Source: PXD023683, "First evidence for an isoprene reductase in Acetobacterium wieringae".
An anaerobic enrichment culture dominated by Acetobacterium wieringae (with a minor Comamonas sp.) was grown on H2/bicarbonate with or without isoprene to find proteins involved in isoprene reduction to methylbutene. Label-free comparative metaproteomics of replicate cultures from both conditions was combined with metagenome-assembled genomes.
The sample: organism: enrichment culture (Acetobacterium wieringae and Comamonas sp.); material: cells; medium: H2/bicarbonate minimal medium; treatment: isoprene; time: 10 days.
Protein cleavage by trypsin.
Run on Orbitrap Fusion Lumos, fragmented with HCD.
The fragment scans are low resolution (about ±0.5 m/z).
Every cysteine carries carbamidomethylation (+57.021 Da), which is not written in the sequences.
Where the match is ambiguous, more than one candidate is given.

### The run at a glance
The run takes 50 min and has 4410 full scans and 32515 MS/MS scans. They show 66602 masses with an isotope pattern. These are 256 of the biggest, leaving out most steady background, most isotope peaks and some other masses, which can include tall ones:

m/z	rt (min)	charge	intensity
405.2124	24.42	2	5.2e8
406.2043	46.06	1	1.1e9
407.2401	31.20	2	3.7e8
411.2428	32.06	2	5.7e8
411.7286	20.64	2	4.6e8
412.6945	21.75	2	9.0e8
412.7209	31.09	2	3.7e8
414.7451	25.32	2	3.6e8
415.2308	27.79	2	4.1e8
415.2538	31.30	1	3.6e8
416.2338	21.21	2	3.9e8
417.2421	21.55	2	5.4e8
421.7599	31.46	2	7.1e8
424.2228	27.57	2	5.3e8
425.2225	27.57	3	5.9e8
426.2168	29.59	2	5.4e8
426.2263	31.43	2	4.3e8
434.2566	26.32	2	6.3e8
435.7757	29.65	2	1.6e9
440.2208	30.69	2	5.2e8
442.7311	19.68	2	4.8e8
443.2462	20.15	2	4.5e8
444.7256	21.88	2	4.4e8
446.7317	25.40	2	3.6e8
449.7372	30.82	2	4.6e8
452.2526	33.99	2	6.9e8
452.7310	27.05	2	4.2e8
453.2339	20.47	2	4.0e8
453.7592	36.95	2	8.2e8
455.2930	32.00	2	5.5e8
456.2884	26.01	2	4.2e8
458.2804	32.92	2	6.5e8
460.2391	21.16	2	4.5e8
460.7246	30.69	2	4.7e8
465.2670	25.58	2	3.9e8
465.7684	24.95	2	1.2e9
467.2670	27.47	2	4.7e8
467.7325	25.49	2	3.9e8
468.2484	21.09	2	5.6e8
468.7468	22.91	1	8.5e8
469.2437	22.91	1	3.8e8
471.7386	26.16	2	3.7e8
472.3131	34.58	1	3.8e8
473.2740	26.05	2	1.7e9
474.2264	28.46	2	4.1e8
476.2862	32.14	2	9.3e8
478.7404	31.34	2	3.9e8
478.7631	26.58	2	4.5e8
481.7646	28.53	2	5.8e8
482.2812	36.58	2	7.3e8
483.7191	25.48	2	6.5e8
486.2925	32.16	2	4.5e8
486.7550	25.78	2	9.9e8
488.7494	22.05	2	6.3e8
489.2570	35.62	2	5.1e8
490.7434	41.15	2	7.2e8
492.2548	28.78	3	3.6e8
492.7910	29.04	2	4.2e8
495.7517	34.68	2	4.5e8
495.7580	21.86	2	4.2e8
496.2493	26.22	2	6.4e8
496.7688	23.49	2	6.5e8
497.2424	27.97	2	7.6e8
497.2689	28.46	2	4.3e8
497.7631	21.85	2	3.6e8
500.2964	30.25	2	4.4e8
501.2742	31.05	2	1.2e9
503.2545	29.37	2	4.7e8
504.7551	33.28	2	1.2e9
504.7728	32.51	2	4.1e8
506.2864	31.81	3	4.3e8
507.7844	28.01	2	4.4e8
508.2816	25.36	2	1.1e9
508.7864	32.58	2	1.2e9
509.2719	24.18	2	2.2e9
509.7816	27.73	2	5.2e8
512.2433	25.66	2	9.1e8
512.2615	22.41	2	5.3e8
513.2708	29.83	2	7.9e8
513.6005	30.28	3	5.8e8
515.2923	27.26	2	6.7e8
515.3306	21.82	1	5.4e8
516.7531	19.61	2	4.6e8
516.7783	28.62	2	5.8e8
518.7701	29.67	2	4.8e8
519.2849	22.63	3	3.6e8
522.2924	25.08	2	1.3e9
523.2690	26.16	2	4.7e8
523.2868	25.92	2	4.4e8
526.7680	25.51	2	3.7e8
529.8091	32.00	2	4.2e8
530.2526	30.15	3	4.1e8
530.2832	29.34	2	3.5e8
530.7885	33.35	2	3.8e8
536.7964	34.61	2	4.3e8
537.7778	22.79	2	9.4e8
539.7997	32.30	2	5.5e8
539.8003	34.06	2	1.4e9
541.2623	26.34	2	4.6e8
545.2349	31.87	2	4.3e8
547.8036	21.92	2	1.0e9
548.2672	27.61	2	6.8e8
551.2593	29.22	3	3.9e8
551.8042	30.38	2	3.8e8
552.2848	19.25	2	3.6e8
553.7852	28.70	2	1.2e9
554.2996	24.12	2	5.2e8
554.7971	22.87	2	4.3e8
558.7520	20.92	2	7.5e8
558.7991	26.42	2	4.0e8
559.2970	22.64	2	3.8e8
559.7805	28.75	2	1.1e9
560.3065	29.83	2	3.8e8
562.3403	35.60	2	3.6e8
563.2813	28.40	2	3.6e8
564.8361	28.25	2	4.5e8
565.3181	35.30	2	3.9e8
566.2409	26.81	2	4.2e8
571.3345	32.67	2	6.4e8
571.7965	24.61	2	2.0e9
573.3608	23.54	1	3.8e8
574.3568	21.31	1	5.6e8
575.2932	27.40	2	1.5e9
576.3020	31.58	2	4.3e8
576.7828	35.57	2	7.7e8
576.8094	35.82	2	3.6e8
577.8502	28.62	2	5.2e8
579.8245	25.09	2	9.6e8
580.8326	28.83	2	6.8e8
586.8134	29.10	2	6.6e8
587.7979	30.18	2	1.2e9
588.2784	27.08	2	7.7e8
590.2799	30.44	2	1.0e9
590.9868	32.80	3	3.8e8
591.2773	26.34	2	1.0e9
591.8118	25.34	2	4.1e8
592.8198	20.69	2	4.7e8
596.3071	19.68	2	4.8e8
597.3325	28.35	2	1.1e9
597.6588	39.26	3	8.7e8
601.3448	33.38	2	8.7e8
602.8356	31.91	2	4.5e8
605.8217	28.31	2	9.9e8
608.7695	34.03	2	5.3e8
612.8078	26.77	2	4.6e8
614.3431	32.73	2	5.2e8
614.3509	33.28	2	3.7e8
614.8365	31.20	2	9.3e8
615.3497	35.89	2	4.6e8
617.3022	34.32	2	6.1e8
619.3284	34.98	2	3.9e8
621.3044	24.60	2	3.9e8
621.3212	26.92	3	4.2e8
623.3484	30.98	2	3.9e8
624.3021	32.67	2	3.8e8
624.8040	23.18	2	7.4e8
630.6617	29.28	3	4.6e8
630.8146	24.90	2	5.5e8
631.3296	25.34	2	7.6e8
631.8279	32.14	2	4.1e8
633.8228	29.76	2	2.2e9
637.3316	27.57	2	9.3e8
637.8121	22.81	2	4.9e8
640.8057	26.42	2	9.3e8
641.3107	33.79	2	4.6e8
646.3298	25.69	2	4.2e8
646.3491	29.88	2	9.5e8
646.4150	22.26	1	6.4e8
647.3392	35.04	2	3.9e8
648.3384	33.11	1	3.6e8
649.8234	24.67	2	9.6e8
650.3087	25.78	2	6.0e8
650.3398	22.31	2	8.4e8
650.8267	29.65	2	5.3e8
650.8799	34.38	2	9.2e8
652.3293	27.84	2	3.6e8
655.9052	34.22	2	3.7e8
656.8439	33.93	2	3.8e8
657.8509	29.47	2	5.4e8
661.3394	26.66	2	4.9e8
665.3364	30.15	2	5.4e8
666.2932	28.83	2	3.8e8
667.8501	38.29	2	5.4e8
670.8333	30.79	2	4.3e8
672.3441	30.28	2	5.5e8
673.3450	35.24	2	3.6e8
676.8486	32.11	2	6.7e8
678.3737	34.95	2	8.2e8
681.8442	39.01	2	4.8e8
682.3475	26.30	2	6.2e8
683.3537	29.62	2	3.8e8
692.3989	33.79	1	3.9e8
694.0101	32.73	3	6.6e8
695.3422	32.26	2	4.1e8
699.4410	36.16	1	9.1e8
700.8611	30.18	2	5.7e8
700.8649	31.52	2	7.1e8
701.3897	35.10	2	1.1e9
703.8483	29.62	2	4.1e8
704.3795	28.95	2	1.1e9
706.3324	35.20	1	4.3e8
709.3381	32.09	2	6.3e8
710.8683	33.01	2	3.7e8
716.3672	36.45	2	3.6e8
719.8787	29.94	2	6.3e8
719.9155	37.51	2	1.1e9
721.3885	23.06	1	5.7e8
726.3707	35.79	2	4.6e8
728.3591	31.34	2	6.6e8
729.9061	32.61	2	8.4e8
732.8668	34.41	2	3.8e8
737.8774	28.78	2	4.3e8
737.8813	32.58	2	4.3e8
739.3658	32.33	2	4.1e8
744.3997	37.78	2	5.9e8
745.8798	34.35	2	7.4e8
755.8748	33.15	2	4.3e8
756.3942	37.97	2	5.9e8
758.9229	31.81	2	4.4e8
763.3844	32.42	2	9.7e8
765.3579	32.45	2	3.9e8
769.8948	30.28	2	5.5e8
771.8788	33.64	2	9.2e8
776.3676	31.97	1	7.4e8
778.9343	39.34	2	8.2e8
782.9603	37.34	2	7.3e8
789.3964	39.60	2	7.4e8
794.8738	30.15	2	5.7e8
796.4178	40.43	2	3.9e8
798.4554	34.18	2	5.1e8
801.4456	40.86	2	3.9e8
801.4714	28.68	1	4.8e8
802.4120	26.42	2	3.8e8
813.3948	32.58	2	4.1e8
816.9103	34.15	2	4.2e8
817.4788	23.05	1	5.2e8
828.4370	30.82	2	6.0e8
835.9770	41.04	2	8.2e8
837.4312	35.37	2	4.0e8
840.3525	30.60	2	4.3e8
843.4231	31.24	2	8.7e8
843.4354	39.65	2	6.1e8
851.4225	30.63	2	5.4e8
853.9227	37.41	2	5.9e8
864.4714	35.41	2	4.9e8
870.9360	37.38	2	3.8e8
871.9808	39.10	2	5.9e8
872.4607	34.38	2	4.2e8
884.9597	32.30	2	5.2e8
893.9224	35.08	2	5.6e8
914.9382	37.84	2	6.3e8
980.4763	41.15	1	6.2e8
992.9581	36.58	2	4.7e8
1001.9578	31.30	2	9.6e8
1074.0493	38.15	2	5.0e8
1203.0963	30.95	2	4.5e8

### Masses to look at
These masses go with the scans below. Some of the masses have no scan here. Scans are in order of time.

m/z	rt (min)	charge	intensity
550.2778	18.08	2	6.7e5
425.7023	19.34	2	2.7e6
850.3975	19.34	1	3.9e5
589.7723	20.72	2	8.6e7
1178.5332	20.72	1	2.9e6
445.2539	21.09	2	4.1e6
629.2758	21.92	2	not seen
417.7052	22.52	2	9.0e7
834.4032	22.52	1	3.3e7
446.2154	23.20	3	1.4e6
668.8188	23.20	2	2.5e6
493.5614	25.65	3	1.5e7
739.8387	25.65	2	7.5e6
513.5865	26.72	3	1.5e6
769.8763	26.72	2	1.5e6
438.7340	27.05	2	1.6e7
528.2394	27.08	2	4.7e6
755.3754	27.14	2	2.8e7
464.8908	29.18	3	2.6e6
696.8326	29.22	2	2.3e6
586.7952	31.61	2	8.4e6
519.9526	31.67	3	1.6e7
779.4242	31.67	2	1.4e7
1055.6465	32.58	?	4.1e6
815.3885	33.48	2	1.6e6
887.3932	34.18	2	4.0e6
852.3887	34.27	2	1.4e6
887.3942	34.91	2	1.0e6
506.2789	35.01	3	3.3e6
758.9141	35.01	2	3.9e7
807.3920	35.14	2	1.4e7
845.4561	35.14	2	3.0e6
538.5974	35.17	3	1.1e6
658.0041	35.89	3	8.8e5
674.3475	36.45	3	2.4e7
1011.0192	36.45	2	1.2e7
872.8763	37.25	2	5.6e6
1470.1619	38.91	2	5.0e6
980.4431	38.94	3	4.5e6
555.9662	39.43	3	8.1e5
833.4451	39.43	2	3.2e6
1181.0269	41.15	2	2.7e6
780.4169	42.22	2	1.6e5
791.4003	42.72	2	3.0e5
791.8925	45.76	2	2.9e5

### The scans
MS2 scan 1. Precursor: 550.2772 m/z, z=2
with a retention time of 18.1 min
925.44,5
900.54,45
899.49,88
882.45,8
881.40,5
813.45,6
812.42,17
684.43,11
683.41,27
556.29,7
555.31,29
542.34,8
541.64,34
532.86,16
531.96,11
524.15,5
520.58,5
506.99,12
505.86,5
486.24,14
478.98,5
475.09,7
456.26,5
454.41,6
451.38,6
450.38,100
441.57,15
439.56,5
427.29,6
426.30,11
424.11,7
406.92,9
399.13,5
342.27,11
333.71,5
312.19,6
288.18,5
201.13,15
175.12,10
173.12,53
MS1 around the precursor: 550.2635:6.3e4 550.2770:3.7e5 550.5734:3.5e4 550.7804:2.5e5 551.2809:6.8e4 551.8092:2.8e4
Match: SISEKENHR
Conf.: 99%
Lower-ranked matches: nothing close
Labelled peaks:
175.12 → y1+
312.19 → y2+
426.30 → y3+
555.31 → y4+
683.41 → y5+
342.27 → y5++
812.42 → y6+
406.92 → y6++
899.49 → y7+
450.38 → y7++
506.99 → y8++
201.13 → b2+
288.18 → b3+
925.44 → b8+
881.40 → y7-H2O+
882.45 → y7-NH3+
399.13 → b4-H2O+
173.12 → a2+
541.64 → parent-H2O++
556.29 → y4+ isotope
684.43 → y5+ isotope
813.45 → y6+ isotope
900.54 → y7+ isotope

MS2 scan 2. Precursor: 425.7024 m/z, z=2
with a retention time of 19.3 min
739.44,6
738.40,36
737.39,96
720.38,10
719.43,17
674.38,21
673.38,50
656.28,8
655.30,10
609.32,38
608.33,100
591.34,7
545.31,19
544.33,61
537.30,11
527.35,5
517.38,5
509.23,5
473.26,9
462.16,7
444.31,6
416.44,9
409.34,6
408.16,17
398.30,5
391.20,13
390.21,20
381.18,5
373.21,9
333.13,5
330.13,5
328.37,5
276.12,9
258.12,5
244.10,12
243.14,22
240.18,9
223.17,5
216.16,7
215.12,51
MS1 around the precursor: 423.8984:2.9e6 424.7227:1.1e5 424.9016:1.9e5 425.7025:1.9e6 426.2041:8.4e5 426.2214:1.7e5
Match: IEAM[+15.9949]NEK
Conf.: 95%
Lower-ranked matches: nothing close
Labelled peaks:
276.12 → y2+
390.21 → y3+
537.30 → y4+
608.33 → y5+
737.39 → y6+
243.14 → b2+
258.12 → y2-H2O+
373.21 → y3-NH3+
591.34 → y5-NH3+
719.43 → y6-H2O+
215.12 → a2+
609.32 → y5+ isotope
720.38 → y6-H2O+ isotope
738.40 → y6+ isotope

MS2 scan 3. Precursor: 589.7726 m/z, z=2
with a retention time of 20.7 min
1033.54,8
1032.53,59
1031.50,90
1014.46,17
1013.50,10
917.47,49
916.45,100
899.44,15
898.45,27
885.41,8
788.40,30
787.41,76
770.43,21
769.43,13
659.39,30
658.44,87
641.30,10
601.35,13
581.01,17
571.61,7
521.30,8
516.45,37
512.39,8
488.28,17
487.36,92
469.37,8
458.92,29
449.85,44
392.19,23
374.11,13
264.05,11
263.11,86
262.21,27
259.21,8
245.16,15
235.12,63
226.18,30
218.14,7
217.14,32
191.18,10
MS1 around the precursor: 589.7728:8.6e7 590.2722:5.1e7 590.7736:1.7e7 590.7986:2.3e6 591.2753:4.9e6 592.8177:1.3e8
Match: FDEEGNPKDK
Conf.: 99%
Lower-ranked matches: nothing close
Labelled peaks:
262.21 → y2+
487.36 → y4+
601.35 → y5+
658.44 → y6+
787.41 → y7+
916.45 → y8+
458.92 → y8++
1031.50 → y9+
516.45 → y9++
263.11 → b2+
392.19 → b3+
521.30 → b4+
469.37 → y4-H2O+
641.30 → y6-NH3+
769.43 → y7-H2O+
770.43 → y7-NH3+
898.45 → y8-H2O+
1013.50 → y9-H2O+
374.11 → b3-H2O+
235.12 → a2+
245.16 → b2-H2O+ or y2-NH3+
1014.46 → b9-H2O+ or y9-NH3+
581.01 → parent-H2O++
488.28 → y4+ isotope
659.39 → y6+ isotope
788.40 → y7+ isotope

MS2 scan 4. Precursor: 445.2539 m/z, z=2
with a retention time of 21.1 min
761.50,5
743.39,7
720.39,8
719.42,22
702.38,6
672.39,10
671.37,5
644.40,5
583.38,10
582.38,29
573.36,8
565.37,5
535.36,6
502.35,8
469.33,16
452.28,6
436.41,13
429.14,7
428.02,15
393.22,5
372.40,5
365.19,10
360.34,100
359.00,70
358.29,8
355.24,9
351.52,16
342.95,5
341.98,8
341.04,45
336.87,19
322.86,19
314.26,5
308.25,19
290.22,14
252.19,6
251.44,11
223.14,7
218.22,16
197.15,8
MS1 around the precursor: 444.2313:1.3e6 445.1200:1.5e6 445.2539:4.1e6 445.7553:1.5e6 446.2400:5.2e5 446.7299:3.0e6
Match: GIHLNHAK
Conf.: 99%
Lower-ranked matches: nothing close
Labelled peaks:
218.22 → y2+
355.24 → y3+
469.33 → y4+
582.38 → y5+
719.42 → y6+
360.34 → y6++
308.25 → b3+
535.36 → b5+
672.39 → b6+
336.87 → b6++
743.39 → b7+
452.28 → y4-NH3+
565.37 → y5-NH3+
702.38 → y6-NH3+
290.22 → b3-H2O+
644.40 → a6+
436.41 → parent-H2O++
583.38 → y5+ isotope
720.39 → y6+ isotope

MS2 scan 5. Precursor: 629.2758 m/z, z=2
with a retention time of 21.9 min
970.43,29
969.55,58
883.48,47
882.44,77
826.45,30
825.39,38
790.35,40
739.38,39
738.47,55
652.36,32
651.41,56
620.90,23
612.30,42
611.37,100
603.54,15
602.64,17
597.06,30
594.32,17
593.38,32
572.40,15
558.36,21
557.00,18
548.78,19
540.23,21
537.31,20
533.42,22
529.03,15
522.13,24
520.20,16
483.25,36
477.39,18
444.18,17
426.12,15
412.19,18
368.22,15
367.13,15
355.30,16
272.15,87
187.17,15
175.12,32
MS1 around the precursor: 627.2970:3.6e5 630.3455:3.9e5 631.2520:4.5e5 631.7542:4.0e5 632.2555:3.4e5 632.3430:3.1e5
Match: SSNSGSSGGFTNR
Conf.: 99%
Lower-ranked matches: nothing close
Labelled peaks:
537.31 → y4+
594.32 → y5+
651.41 → y6+
738.47 → y7+
825.39 → y8+
882.44 → y9+
969.55 → y10+
520.20 → b6+
533.42 → y11-H2O++
175.12 → y1+ or b2+
272.15 → b3-NH3+ or y2-NH3+
883.48 → y9+ isotope
970.43 → y10+ isotope

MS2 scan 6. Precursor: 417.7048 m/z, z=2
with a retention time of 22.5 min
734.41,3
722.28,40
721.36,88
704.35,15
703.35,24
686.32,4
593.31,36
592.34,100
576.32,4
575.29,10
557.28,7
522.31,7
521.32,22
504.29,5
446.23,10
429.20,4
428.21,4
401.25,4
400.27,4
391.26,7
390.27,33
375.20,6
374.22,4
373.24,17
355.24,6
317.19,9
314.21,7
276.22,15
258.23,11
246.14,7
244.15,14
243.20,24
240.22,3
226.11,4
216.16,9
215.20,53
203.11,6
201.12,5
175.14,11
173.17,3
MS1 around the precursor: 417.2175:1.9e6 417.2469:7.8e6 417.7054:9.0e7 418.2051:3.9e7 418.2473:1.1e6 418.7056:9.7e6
Against scan 2, the neutral mass is about 16.00 Da lighter. Recurring here: that scan's b2+, y2+ and y3+. Shifted by that mass: that scan's y4+ to 521.32, y5+ to 592.34, y6+ to 721.36.
Match: IEAMNEK
Conf.: 95%
Lower-ranked matches: nothing close
Labelled peaks:
276.22 → y2+
390.27 → y3+
521.32 → y4+
592.34 → y5+
721.36 → y6+
243.20 → b2+
314.21 → b3+
258.23 → y2-H2O+
373.24 → y3-NH3+
504.29 → y4-NH3+
575.29 → y5-NH3+
703.35 → y6-H2O+
215.20 → a2+
374.22 → y3-NH3+ isotope
391.26 → y3+ isotope
522.31 → y4+ isotope
576.32 → y5-NH3+ isotope
593.31 → y5+ isotope
722.28 → y6+ isotope

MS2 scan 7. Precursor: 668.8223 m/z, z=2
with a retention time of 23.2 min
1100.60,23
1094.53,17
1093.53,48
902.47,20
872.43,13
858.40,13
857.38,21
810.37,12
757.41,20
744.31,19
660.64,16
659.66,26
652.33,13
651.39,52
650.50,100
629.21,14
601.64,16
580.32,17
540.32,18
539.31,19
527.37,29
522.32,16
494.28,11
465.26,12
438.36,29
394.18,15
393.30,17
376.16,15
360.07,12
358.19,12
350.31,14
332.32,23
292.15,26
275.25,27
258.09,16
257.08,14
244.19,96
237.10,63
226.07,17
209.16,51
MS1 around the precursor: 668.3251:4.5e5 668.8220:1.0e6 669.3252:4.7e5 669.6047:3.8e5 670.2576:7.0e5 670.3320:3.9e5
Match: HVIDN[+0.9840]TEPADPK
Conf.: 99%
Lower-ranked matches: nothing close
Labelled peaks:
244.19 → y2+
527.37 → y5+
757.41 → y7+
872.43 → y8+
494.28 → y9++
1100.60 → y10+
237.10 → b2+
350.31 → b3+
465.26 → b4+
580.32 → b5+
810.37 → b7+
1093.53 → b10+
332.32 → b3-H2O+
209.16 → a2+
659.66 → parent-H2O++
1094.53 → b10+ isotope

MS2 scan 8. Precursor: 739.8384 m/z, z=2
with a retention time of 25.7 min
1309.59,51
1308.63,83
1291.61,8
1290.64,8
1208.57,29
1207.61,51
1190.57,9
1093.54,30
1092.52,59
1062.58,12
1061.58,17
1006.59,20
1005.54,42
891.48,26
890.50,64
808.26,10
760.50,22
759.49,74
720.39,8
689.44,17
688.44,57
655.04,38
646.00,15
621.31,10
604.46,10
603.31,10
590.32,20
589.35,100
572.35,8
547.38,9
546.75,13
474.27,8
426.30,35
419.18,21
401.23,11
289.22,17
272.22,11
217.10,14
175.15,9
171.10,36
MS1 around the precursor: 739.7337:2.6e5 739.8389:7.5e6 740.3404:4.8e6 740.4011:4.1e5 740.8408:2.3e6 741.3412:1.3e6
Match: AVTDSDMAVYHNR
Conf.: 99%
Lower-ranked matches: nothing close
Labelled peaks:
175.15 → y1+
289.22 → y2+
426.30 → y3+
688.44 → y5+
759.49 → y6+
890.50 → y7+
1005.54 → y8+
1092.52 → y9+
546.75 → y9++
1207.61 → y10+
604.46 → y10++
1308.63 → y11+
655.04 → y11++
171.10 → b2+
272.22 → b3+
474.27 → b5+
720.39 → b7+
1190.57 → b11+
572.35 → y4-NH3+
1290.64 → y11-H2O+
1291.61 → y11-NH3+
646.00 → y11-H2O++
589.35 → y4+ or b6+
689.44 → y5+ isotope
760.50 → y6+ isotope
891.48 → y7+ isotope
1006.59 → y8+ isotope
1093.54 → y9+ isotope
1208.57 → y10+ isotope
1309.59 → y11+ isotope

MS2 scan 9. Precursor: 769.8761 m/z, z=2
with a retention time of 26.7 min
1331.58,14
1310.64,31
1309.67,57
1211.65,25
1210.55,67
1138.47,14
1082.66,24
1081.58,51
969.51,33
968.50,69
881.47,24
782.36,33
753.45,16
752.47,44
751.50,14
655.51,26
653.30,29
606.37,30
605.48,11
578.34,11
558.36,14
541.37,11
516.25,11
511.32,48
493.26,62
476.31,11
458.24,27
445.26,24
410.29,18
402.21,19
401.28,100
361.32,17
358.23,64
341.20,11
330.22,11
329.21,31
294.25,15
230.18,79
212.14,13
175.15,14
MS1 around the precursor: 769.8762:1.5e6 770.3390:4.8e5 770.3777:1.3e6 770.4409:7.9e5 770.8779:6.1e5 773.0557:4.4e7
Match: TQVEISVEHDPER
Conf.: 99%
Lower-ranked matches: nothing close
Labelled peaks:
175.15 → y1+
401.28 → y3+
516.25 → y4+
653.30 → y5+
782.36 → y6+
881.47 → y7+
968.50 → y8+
1081.58 → y9+
541.37 → y9++
1210.55 → y10+
1309.67 → y11+
655.51 → y11++
230.18 → b2+
329.21 → b3+
458.24 → b4+
1138.47 → b10+
212.14 → b2-H2O+
402.21 → y3+ isotope
969.51 → y8+ isotope
1082.66 → y9+ isotope
1211.65 → y10+ isotope
1310.64 → y11+ isotope

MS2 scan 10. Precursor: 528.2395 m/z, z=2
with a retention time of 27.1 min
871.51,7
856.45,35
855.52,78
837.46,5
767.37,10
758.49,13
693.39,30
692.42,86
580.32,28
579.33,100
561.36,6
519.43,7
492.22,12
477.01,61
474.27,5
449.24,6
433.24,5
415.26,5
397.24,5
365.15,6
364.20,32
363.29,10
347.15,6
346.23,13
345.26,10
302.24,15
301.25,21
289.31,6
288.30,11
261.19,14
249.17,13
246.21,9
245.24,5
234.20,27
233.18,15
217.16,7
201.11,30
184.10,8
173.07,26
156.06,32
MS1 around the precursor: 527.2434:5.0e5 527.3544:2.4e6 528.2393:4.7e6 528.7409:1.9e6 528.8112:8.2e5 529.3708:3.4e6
Match: no reliable match

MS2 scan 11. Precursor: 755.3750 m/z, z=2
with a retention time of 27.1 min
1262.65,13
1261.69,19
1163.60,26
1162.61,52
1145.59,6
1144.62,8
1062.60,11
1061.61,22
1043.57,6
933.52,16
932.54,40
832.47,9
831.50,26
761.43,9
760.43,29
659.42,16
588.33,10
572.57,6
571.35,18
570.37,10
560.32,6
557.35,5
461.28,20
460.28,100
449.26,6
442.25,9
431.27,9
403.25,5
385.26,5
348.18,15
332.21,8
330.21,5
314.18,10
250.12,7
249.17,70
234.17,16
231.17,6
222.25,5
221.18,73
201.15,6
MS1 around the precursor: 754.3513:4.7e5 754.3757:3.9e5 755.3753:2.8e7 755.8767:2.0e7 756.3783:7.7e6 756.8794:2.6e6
Match: TFVTETATAQPESK
Conf.: 99%
Lower-ranked matches: nothing close
Labelled peaks:
234.17 → y2+
460.28 → y4+
588.33 → y5+
659.42 → y6+
760.43 → y7+
831.50 → y8+
932.54 → y9+
1061.61 → y10+
1162.61 → y11+
1261.69 → y12+
249.17 → b2+
348.18 → b3+
449.26 → b4+
442.25 → y4-H2O+
570.37 → y5-H2O+
571.35 → y5-NH3+
1043.57 → y10-H2O+
1144.62 → y11-H2O+
231.17 → b2-H2O+
330.21 → b3-H2O+
431.27 → b4-H2O+
560.32 → b5-H2O+
221.18 → a2+
461.28 → y4+ isotope
761.43 → y7+ isotope
832.47 → y8+ isotope
933.52 → y9+ isotope
1062.60 → y10+ isotope
1163.60 → y11+ isotope
1262.65 → y12+ isotope

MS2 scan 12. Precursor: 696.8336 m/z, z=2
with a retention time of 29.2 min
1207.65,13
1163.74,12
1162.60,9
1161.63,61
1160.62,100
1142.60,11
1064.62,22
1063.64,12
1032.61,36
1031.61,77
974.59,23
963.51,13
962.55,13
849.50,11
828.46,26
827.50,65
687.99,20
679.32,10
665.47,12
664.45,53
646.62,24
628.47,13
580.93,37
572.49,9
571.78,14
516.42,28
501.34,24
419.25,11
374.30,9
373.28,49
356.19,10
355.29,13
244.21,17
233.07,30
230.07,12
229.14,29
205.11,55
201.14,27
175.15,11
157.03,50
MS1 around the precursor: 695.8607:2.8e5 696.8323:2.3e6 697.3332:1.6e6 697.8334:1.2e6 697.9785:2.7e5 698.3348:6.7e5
Match: TMEGFYYKPTR
Conf.: 99%
Lower-ranked matches: nothing close
Labelled peaks:
175.15 → y1+
373.28 → y3+
501.34 → y4+
664.45 → y5+
827.50 → y6+
974.59 → y7+
1031.61 → y8+
516.42 → y8++
1160.62 → y9+
580.93 → y9++
646.62 → y10++
233.07 → b2+
419.25 → b4+
355.29 → y3-H2O+
1142.60 → y9-H2O+
205.11 → a2+
687.99 → parent-H2O++
374.30 → y3+ isotope
665.47 → y5+ isotope
828.46 → y6+ isotope
1032.61 → y8+ isotope
1161.63 → y9+ isotope

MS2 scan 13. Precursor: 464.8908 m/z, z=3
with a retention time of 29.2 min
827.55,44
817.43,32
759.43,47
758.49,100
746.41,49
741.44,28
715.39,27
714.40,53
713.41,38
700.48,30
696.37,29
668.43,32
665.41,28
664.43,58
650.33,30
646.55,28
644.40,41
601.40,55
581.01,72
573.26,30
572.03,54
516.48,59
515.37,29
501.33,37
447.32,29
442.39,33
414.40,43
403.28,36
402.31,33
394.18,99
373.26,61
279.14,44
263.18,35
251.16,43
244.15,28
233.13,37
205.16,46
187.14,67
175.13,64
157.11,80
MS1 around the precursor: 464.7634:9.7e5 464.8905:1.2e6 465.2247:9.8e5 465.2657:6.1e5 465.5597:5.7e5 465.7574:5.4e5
Same neutral mass as scan 12, at another charge and at about the same time. Recurring here: that scan's y1+, y3+, y4+, y5+, y6+, y8++, y9++ and y10++.
Match: TMEGFYYKPTR
Conf.: 99%
Lower-ranked matches: nothing close
Labelled peaks:
175.13 → y1+
373.26 → y3+
501.33 → y4+
664.43 → y5+
827.55 → y6+
414.40 → y6++
516.48 → y8++
581.01 → y9++
646.55 → y10++
233.13 → b2+
157.11 → y1-H2O+
205.16 → a2+
665.41 → y5+ isotope

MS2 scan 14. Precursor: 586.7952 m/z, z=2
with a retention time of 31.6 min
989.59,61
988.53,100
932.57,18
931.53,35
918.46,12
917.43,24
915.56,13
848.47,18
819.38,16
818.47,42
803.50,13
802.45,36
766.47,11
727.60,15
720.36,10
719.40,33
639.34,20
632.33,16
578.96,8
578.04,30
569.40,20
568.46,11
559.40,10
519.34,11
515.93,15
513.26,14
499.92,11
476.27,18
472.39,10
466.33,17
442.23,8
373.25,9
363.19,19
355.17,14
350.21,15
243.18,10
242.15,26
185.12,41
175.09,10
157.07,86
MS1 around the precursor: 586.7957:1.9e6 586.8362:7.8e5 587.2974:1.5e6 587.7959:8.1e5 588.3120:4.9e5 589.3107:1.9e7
Match: AIADYYLTDK
Conf.: 98%
Lower-ranked matches: nothing close
Labelled peaks:
363.19 → y3+
476.27 → y4+
639.34 → y5+
802.45 → y6+
917.43 → y7+
988.53 → y8+
185.12 → b2+
157.07 → a2+
578.04 → parent-H2O++
803.50 → y6+ isotope
918.46 → y7+ isotope
989.59 → y8+ isotope

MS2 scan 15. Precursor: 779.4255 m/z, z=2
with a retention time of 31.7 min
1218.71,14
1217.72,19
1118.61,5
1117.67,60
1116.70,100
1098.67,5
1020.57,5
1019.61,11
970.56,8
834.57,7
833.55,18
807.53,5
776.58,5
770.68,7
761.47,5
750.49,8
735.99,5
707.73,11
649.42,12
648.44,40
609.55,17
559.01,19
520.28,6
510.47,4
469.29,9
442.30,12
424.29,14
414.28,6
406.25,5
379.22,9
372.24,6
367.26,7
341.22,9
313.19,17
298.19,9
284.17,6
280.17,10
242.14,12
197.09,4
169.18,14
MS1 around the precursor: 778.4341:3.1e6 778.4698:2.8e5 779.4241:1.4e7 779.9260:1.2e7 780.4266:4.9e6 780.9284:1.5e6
Match: SGPVTPWGKPALGYK
Conf.: 99%
Lower-ranked matches: nothing close
Labelled peaks:
367.26 → y3+
648.44 → y6+
776.58 → y7+
833.55 → y8+
1019.61 → y9+
510.47 → y9++
1116.70 → y10+
559.01 → y10++
1217.72 → y11+
609.55 → y11++
707.73 → y13++
735.99 → y14++
242.14 → b3+
341.22 → b4+
442.30 → b5+
1098.67 → y10-H2O+
424.29 → b5-H2O+
313.19 → a4+
414.28 → a5+
770.68 → parent-H2O++
649.42 → y6+ isotope
834.57 → y8+ isotope
1020.57 → y9+ isotope
1117.67 → y10+ isotope
1218.71 → y11+ isotope

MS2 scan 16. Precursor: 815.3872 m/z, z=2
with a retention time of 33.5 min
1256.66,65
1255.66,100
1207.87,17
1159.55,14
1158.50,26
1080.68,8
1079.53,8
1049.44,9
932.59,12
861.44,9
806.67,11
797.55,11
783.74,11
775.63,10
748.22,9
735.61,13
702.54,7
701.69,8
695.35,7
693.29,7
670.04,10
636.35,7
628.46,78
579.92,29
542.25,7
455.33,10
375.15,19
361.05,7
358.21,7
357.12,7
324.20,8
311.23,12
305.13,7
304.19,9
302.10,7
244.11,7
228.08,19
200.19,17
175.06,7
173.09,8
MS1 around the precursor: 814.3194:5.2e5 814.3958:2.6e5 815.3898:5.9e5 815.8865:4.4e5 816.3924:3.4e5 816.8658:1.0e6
Match: NIM[+15.9949]PPEAIQNAMER
Conf.: 99%
Lower-ranked matches: nothing close
Labelled peaks:
175.06 → y1+
304.19 → y2+
748.22 → y6+
861.44 → y7+
932.59 → y8+
1158.50 → y10+
579.92 → y10++
1255.66 → y11+
628.46 → y11++
701.69 → y12++
228.08 → b2+
375.15 → b3+
357.12 → b3-H2O+
455.33 → b4-NH3+
200.19 → a2+
806.67 → parent-H2O++
1159.55 → y10+ isotope
1256.66 → y11+ isotope

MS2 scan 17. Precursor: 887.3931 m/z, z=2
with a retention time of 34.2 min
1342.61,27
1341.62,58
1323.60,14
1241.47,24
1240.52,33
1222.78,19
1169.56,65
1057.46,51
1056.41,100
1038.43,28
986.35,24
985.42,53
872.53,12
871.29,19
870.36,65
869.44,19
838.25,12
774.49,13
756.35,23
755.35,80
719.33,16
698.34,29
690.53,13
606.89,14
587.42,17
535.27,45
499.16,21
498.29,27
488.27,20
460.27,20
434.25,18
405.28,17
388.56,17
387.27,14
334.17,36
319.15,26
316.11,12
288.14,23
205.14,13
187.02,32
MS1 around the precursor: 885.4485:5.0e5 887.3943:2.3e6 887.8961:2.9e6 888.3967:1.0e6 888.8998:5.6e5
Match: EGFVTALADN[+0.9840]GYTDGDK
Conf.: 95%
Lower-ranked matches: nothing close
Labelled peaks:
319.15 → y3+
434.25 → y4+
535.27 → y5+
698.34 → y6+
755.35 → y7+
870.36 → y8+
985.42 → y9+
1056.41 → y10+
1169.56 → y11+
1240.52 → y12+
1341.62 → y13+
187.02 → b2+
334.17 → b3+
1038.43 → y10-H2O+
316.11 → b3-H2O+
587.42 → b6-H2O+
405.28 → a4+
1323.60 → b13-NH3+ or y13-H2O+
756.35 → y7+ isotope
871.29 → y8+ isotope
986.35 → y9+ isotope
1057.46 → y10+ isotope
1241.47 → y12+ isotope
1342.61 → y13+ isotope

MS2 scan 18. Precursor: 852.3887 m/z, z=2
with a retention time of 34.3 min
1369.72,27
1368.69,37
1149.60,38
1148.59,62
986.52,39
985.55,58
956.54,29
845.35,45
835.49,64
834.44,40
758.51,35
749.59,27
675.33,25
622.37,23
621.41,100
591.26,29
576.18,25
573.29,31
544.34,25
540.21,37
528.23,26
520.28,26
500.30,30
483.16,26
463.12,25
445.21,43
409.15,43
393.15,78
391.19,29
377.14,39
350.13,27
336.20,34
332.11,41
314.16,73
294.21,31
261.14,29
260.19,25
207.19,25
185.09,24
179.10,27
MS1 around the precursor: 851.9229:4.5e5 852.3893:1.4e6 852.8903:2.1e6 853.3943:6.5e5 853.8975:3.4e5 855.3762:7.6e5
Match: [+43.0058]-YEGYYGGIHPTEFK
Conf.: 90%
Lower-ranked matches: nothing close
Labelled peaks:
294.21 → y2+
621.41 → y5+
758.51 → y6+
985.55 → y9+
1148.59 → y10+
1368.69 → y12+
749.59 → y13++
207.19 → b1+
336.20 → b2+
393.15 → b3+
179.10 → a1+
528.23 → a4+
622.37 → y5+ isotope
986.52 → y9+ isotope
1149.60 → y10+ isotope
1369.72 → y12+ isotope

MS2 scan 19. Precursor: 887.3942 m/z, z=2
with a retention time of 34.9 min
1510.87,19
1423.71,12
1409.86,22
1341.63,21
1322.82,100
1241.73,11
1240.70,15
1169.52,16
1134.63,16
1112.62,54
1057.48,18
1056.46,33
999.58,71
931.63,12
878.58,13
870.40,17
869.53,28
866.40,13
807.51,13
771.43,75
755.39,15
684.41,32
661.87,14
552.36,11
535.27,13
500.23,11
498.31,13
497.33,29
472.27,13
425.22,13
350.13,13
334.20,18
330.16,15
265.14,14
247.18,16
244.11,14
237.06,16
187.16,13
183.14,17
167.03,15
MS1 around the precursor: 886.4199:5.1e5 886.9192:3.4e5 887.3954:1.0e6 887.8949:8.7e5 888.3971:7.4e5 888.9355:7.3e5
The same precursor as scan 17. Recurring here: that scan's b3+, y5+, y7+, y8+, y10+, y11+, y12+ and y13+.
Match: EGFVTALADN[+0.9840]GYTDGDK
Conf.: 95%
Lower-ranked matches: nothing close
Labelled peaks:
535.27 → y5+
755.39 → y7+
870.40 → y8+
1056.46 → y10+
1169.52 → y11+
1240.70 → y12+
1341.63 → y13+
187.16 → b2+
334.20 → b3+
244.11 → y2-H2O+
1423.71 → y14-NH3+
771.43 → b8-H2O+
878.58 → parent-H2O++
1057.48 → y10+ isotope
1241.73 → y12+ isotope

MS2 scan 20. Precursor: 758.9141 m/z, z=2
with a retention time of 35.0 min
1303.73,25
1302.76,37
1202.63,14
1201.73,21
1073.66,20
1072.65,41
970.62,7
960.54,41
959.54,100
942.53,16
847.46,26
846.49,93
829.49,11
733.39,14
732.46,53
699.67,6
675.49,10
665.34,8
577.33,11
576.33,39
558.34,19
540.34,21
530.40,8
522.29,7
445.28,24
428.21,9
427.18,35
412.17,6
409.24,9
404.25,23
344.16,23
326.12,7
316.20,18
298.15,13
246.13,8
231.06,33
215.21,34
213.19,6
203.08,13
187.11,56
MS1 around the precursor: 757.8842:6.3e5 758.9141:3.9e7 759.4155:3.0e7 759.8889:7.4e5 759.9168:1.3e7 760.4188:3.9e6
Match: TLTEIINGVGDGTVK
Conf.: 99%
Lower-ranked matches: nothing close
Labelled peaks:
246.13 → y2+
404.25 → y4+
576.33 → y6+
675.49 → y7+
732.46 → y8+
846.49 → y9+
959.54 → y10+
1072.65 → y11+
1201.73 → y12+
1302.76 → y13+
215.21 → b2+
316.20 → b3+
445.28 → b4+
558.34 → b5+
829.49 → y9-NH3+
942.53 → y10-NH3+
699.67 → y14-H2O++
298.15 → b3-H2O+
427.18 → b4-H2O+
540.34 → b5-H2O+
187.11 → a2+
530.40 → a5+
970.62 → a10+
428.21 → b4-H2O+ isotope
577.33 → y6+ isotope
733.39 → y8+ isotope
847.46 → y9+ isotope
960.54 → y10+ isotope
1073.66 → y11+ isotope
1202.63 → y12+ isotope
1303.73 → y13+ isotope

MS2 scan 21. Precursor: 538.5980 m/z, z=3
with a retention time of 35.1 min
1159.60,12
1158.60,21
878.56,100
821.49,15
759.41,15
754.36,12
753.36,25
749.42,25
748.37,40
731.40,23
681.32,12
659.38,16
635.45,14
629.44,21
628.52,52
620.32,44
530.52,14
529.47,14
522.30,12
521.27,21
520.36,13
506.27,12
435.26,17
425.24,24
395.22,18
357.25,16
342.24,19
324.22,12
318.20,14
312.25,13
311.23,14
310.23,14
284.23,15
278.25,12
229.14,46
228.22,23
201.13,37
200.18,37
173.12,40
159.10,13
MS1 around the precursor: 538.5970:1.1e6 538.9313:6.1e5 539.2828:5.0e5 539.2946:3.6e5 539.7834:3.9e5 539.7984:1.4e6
Against scan 16, this peptide measures about 15.99 Da lighter. Recurring here: that scan's b2+, y6+, y10+ and y11++.
Match: NIMPPEAIQNAMER
Conf.: 99%
Lower-ranked matches: nothing close
Labelled peaks:
435.26 → y3+
506.27 → y4+
620.32 → y5+
748.37 → y6+
1158.60 → y10+
628.52 → y11++
228.22 → b2+
753.36 → b7+
731.40 → y6-NH3+
200.18 → a2+
754.36 → b7+ isotope
1159.60 → y10+ isotope

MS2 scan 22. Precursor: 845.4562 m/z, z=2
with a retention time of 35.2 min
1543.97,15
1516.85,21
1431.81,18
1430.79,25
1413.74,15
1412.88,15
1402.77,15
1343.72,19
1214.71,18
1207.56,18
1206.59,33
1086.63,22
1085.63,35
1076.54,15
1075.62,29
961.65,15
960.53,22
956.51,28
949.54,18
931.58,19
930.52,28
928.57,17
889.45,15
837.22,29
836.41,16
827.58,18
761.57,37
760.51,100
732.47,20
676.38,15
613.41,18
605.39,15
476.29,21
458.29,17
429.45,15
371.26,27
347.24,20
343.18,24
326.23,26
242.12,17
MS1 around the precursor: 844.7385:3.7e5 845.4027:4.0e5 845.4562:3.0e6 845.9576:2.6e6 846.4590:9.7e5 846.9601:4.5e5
Match: RIETLFPVEEESLK
Conf.: 99%
Lower-ranked matches: nothing close
Labelled peaks:
347.24 → y3+
476.29 → y4+
605.39 → y5+
930.52 → y8+
613.41 → b5+
760.51 → b6+
429.45 → b7++
956.51 → b8+
1085.63 → b9+
1214.71 → b10+
1343.72 → b11+
1430.79 → b12+
1543.97 → b13+
458.29 → y4-H2O+
1516.85 → y13-NH3+
1413.74 → b12-NH3+
371.26 → a3+
732.47 → a6+
928.57 → a8+
242.12 → y2-H2O+ or a2+
1402.77 → y12-H2O+ or a12+
836.41 → parent-H2O++
761.57 → b6+ isotope
931.58 → y8+ isotope
1086.63 → b9+ isotope
1431.81 → b12+ isotope

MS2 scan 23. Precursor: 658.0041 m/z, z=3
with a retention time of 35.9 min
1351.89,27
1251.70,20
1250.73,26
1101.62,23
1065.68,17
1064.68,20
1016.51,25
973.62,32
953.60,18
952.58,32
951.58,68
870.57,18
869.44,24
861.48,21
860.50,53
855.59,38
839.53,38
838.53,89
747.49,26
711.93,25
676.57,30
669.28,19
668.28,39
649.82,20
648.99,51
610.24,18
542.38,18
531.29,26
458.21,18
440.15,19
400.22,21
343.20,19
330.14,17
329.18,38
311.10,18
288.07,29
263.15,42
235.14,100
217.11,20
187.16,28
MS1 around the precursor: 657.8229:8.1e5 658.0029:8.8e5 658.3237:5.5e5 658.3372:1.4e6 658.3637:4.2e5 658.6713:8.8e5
Match: YVTDAATGEILGLHMAGPR
Conf.: 99%
Lower-ranked matches: nothing close
Labelled peaks:
329.18 → y3+
400.22 → y4+
531.29 → y5+
668.28 → y6+
838.53 → y8+
951.58 → y9+
1064.68 → y10+
1250.73 → y12+
676.57 → y13++
711.93 → y14++
747.49 → y15++
855.59 → y17++
263.15 → b2+
235.14 → a2+
311.10 → y3-H2O+ or b6++
669.28 → y6+ isotope
839.53 → y8+ isotope
952.58 → y9+ isotope
1065.68 → y10+ isotope
1251.70 → y12+ isotope

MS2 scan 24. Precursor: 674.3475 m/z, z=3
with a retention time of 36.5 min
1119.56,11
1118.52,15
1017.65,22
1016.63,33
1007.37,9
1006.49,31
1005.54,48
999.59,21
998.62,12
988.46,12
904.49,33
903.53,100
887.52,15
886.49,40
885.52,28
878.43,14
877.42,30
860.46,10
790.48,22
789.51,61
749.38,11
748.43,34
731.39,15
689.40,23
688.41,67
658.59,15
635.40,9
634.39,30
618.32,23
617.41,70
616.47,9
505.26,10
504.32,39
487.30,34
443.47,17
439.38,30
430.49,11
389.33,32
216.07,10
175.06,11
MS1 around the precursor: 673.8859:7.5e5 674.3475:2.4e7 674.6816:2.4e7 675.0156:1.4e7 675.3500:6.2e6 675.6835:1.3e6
Match: KADTAFNEQLNTALDTLR
Conf.: 99%
Lower-ranked matches: nothing close
Labelled peaks:
175.06 → y1+
389.33 → y3+
504.32 → y4+
617.41 → y5+
688.41 → y6+
789.51 → y7+
903.53 → y8+
1016.63 → y9+
487.30 → b5+
634.39 → b6+
748.43 → b7+
877.42 → b8+
439.38 → b8++
1005.54 → b9+
1118.52 → b10+
885.52 → y8-H2O+
886.49 → y8-NH3+
998.62 → y9-H2O+
999.59 → y9-NH3+
731.39 → b7-NH3+
860.46 → b8-NH3+
988.46 → b9-NH3+
658.59 → b12-H2O++
505.26 → y4+ isotope
618.32 → y5+ isotope
635.40 → b6+ isotope
689.40 → y6+ isotope
749.38 → b7+ isotope
790.48 → y7+ isotope
878.43 → b8+ isotope
887.52 → y8-NH3+ isotope
904.49 → y8+ isotope
1006.49 → b9+ isotope
1017.65 → y9+ isotope
1119.56 → b10+ isotope

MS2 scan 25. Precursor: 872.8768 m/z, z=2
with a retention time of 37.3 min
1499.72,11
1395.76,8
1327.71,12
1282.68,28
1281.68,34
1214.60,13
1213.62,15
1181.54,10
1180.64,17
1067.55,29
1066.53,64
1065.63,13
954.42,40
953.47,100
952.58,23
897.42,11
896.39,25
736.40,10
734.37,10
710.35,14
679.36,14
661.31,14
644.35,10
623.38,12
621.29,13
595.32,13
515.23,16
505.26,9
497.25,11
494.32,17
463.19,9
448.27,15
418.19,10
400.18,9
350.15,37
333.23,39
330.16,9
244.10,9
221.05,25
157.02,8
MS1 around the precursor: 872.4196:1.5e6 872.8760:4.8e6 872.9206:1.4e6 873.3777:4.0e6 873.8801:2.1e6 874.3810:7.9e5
Match: SSAGDNFLGGEDFDWK
Conf.: 99%
Lower-ranked matches: nothing close
Labelled peaks:
333.23 → y2+
448.27 → y3+
595.32 → y4+
710.35 → y5+
896.39 → y7+
953.47 → y8+
1066.53 → y9+
1213.62 → y10+
1327.71 → y11+
1499.72 → y13+
418.19 → b5+
679.36 → b7+
157.02 → b2-H2O+
400.18 → b5-H2O+
515.23 → b6-NH3+
661.31 → b7-H2O+
897.42 → y7+ isotope
954.42 → y8+ isotope
1067.55 → y9+ isotope
1214.60 → y10+ isotope

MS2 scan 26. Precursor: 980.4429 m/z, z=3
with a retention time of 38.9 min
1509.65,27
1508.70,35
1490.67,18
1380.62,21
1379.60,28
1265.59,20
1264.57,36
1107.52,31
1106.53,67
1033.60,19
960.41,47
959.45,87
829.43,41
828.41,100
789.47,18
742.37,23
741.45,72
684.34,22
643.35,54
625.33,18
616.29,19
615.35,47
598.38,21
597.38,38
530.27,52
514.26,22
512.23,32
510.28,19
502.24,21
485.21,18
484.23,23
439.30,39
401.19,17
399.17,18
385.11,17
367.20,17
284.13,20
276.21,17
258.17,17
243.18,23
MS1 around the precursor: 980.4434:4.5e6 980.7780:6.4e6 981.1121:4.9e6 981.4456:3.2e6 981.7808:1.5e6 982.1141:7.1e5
Match: LEGDDIPVSTFTGVEDGTFMSGSSAYEK
Conf.: 99%
Lower-ranked matches: nothing close
Labelled peaks:
276.21 → y2+
439.30 → y3+
510.28 → y4+
597.38 → y5+
684.34 → y6+
741.45 → y7+
828.41 → y8+
959.45 → y9+
1106.53 → y10+
1264.57 → y12+
1379.60 → y13+
1508.70 → y14+
243.18 → b2+
530.27 → b5+
643.35 → b6+
514.26 → b10++
258.17 → y2-H2O+
1490.67 → y14-H2O+
512.23 → b5-H2O+
625.33 → b6-H2O+
502.24 → a5+
615.35 → a6+
742.37 → y7+ isotope
829.43 → y8+ isotope
960.41 → y9+ isotope
1107.52 → y10+ isotope
1265.59 → y12+ isotope
1380.62 → y13+ isotope
1509.65 → y14+ isotope

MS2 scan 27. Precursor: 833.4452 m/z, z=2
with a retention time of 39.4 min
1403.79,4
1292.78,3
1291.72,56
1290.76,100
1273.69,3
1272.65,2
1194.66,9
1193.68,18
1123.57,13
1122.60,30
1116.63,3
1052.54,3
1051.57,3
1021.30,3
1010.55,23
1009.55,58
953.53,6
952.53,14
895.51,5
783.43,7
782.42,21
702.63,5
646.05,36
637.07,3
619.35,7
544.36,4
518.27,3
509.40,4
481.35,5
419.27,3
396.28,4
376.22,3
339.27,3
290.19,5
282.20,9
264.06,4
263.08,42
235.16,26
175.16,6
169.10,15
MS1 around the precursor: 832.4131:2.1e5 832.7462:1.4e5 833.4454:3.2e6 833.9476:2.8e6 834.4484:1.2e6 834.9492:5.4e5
Match: VYIPALGGIYTVEDR
Conf.: 99%
Lower-ranked matches: nothing close
Labelled peaks:
175.16 → y1+
290.19 → y2+
419.27 → y3+
518.27 → y4+
619.35 → y5+
782.42 → y6+
895.51 → y7+
952.53 → y8+
1009.55 → y9+
1122.60 → y10+
1193.68 → y11+
1290.76 → y12+
646.05 → y12++
1403.79 → y13+
702.63 → y13++
263.08 → b2+
376.22 → b3+
544.36 → b5+
1272.65 → y12-H2O+
1273.69 → y12-NH3+
637.07 → y12-H2O++
235.16 → a2+
783.43 → y6+ isotope
953.53 → y8+ isotope
1010.55 → y9+ isotope
1123.57 → y10+ isotope
1194.66 → y11+ isotope
1291.72 → y12+ isotope

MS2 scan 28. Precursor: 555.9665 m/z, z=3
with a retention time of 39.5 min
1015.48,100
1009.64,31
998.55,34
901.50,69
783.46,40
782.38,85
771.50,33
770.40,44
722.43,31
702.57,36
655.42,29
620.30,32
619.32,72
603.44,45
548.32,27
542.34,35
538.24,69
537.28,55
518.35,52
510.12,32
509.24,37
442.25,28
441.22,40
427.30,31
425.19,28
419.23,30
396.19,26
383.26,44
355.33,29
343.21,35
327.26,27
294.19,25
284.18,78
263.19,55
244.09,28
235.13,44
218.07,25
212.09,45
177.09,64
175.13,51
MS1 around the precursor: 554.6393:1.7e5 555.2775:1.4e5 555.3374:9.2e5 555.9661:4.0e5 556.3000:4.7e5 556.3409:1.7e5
Same neutral mass as scan 27, at another charge and at about the same time. The peaks in common include that scan's b2+, y1+, y3+, y4+, y5+, y6+, y9+ and y13++.
Match: VYIPALGGIYTVEDR
Conf.: 99%
Lower-ranked matches: nothing close
Labelled peaks:
175.13 → y1+
419.23 → y3+
518.35 → y4+
619.32 → y5+
782.38 → y6+
1009.64 → y9+
702.57 → y13++
263.19 → b2+
235.13 → a2+
620.30 → y5+ isotope
783.46 → y6+ isotope

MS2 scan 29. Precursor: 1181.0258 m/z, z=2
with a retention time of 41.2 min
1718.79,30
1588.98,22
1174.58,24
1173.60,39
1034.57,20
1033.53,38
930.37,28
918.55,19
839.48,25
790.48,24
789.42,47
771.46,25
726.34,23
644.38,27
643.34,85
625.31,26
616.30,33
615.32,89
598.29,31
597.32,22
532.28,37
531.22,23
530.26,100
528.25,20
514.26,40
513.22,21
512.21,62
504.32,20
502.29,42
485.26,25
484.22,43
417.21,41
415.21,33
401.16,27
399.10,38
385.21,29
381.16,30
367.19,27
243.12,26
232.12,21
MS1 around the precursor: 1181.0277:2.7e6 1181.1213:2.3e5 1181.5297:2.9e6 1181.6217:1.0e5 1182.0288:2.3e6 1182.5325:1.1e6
Relative to scan 26, the neutral mass is about 578.27 Da lighter. Recurring here: scan 26's b2+, b5+ and b6+. Shifted by that mass: that scan's y9+ to 381.16 (y4+ here), y10+ to 528.25 (y5+ here), y14+ to 930.37 (y9+ here).
Match: LEGDDIPVSTFTGVEDGTFMSGS
Conf.: 90%
Lower-ranked matches: nothing close
Labelled peaks:
381.16 → y4+
528.25 → y5+
930.37 → y9+
1718.79 → y17+
243.12 → b2+
415.21 → b4+
530.26 → b5+
643.34 → b6+
839.48 → b8+
232.12 → y3-H2O+
512.21 → b5-H2O+
625.31 → b6-H2O+
502.29 → a5+
615.32 → a6+
513.22 → b5-H2O+ isotope
531.22 → b5+ isotope
644.38 → b6+ isotope

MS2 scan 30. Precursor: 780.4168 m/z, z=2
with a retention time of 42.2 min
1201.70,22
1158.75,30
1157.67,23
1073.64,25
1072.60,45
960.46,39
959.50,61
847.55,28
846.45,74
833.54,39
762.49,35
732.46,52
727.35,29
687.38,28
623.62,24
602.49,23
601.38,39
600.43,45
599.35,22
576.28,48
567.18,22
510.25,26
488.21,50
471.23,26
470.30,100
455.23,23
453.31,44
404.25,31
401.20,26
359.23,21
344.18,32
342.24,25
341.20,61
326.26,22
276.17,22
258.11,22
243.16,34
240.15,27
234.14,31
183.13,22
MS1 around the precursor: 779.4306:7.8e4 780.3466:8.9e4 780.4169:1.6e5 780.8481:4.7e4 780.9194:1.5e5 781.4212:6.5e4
Compared with scan 20, this peptide measures about 43.01 Da heavier. Shared peaks include that scan's y4+, y6+, y8+, y9+, y10+, y11+ and y12+. Shifted by that mass: that scan's b2+ to 258.11, b3+ to 359.23, b4+ to 488.21.
Match: [+43.0058]-TLTEIINGVGDGTVK
Conf.: 90%
Lower-ranked matches: nothing close
Labelled peaks:
404.25 → y4+
576.28 → y6+
732.46 → y8+
846.45 → y9+
959.50 → y10+
1072.60 → y11+
1201.70 → y12+
258.11 → b2+
359.23 → b3+
488.21 → b4+
240.15 → b2-H2O+
341.20 → b3-H2O+
470.30 → b4-H2O+
471.23 → b4-H2O+ isotope
847.55 → y9+ isotope
960.46 → y10+ isotope
1073.64 → y11+ isotope

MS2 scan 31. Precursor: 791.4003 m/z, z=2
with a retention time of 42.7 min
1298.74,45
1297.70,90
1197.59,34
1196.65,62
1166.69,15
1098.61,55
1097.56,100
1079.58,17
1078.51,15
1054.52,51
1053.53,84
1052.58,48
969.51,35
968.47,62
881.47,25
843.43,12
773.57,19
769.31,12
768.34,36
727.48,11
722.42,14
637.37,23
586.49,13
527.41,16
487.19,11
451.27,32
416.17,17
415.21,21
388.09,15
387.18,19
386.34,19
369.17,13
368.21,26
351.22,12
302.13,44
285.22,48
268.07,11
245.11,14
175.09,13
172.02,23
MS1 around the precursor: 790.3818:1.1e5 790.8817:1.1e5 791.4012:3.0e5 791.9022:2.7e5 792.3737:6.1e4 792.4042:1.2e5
Match: NGLTVESIMADYLR
Conf.: 99%
Lower-ranked matches: nothing close
Labelled peaks:
175.09 → y1+
451.27 → y3+
637.37 → y5+
768.34 → y6+
881.47 → y7+
968.47 → y8+
1097.56 → y9+
1196.65 → y10+
1297.70 → y11+
172.02 → b2+
285.22 → b3+
386.34 → b4+
1079.58 → y9-H2O+
268.07 → b3-NH3+
368.21 → b4-H2O+
586.49 → a6+
769.31 → y6+ isotope
969.51 → y8+ isotope
1098.61 → y9+ isotope
1197.59 → y10+ isotope
1298.74 → y11+ isotope

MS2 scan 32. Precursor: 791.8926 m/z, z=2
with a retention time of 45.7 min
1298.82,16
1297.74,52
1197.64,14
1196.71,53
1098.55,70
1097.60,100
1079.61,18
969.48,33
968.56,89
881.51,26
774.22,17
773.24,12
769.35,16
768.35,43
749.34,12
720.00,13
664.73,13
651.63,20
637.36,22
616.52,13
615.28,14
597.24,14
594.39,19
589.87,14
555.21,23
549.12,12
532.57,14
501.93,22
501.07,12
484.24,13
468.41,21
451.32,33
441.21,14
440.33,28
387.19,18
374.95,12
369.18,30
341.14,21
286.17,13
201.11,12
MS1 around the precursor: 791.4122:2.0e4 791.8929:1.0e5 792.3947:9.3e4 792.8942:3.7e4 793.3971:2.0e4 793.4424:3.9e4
Relative to scan 31, the neutral mass is about 0.98 Da heavier. Recurring here: scan 31's y3+, y5+, y6+, y7+, y8+, y9+, y10+ and y11+.
Match: N[+0.9840]GLTVESIMADYLR
Conf.: 98%
Lower-ranked matches: nothing close
Labelled peaks:
451.32 → y3+
637.36 → y5+
768.35 → y6+
881.51 → y7+
968.56 → y8+
1097.60 → y9+
1196.71 → y10+
1297.74 → y11+
286.17 → b3+
387.19 → b4+
615.28 → b6+
1079.61 → y9-H2O+
589.87 → y10-H2O++
369.18 → b4-H2O+
468.41 → b5-H2O+
597.24 → b6-H2O+
769.35 → y6+ isotope
969.48 → y8+ isotope
1098.55 → y9+ isotope
1197.64 → y10+ isotope
1298.82 → y11+ isotope

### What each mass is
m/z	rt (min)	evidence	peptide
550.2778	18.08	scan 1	SISEKENHR
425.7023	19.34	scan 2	IEAM[+15.9949]NEK
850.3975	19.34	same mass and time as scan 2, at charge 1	IEAM[+15.9949]NEK
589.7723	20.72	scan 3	FDEEGNPKDK
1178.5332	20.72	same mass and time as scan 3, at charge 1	FDEEGNPKDK
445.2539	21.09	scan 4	GIHLNHAK
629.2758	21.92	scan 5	SSNSGSSGGFTNR
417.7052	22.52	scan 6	IEAMNEK
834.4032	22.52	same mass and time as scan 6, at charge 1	IEAMNEK
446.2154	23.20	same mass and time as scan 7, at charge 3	HVIDN[+0.9840]TEPADPK
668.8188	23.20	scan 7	HVIDN[+0.9840]TEPADPK
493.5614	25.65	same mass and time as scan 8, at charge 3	AVTDSDMAVYHNR
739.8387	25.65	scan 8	AVTDSDMAVYHNR
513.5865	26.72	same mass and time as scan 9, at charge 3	TQVEISVEHDPER
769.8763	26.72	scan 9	TQVEISVEHDPER
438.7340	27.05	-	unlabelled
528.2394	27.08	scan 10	unlabelled
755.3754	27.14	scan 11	TFVTETATAQPESK
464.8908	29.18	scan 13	TMEGFYYKPTR
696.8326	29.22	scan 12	TMEGFYYKPTR
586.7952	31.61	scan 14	AIADYYLTDK
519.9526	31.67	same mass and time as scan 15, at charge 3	SGPVTPWGKPALGYK
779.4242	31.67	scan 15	SGPVTPWGKPALGYK
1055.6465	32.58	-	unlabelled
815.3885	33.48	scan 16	NIM[+15.9949]PPEAIQNAMER
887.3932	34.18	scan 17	EGFVTALADN[+0.9840]GYTDGDK
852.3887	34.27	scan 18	[+43.0058]-YEGYYGGIHPTEFK
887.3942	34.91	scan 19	EGFVTALADN[+0.9840]GYTDGDK
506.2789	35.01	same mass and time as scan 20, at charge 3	TLTEIINGVGDGTVK
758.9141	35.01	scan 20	TLTEIINGVGDGTVK
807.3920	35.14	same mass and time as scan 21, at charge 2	NIMPPEAIQNAMER
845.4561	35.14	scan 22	RIETLFPVEEESLK
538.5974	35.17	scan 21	NIMPPEAIQNAMER
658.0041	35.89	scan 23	YVTDAATGEILGLHMAGPR
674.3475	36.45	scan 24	KADTAFNEQLNTALDTLR
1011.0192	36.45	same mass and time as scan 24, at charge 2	KADTAFNEQLNTALDTLR
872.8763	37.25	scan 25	SSAGDNFLGGEDFDWK
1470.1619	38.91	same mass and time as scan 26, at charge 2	LEGDDIPVSTFTGVEDGTFMSGSSAYEK
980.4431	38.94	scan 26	LEGDDIPVSTFTGVEDGTFMSGSSAYEK
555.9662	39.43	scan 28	VYIPALGGIYTVEDR
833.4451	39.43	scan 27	VYIPALGGIYTVEDR
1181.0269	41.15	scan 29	LEGDDIPVSTFTGVEDGTFMSGS
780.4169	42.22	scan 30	[+43.0058]-TLTEIINGVGDGTVK
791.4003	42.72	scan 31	NGLTVESIMADYLR
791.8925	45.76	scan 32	N[+0.9840]GLTVESIMADYLR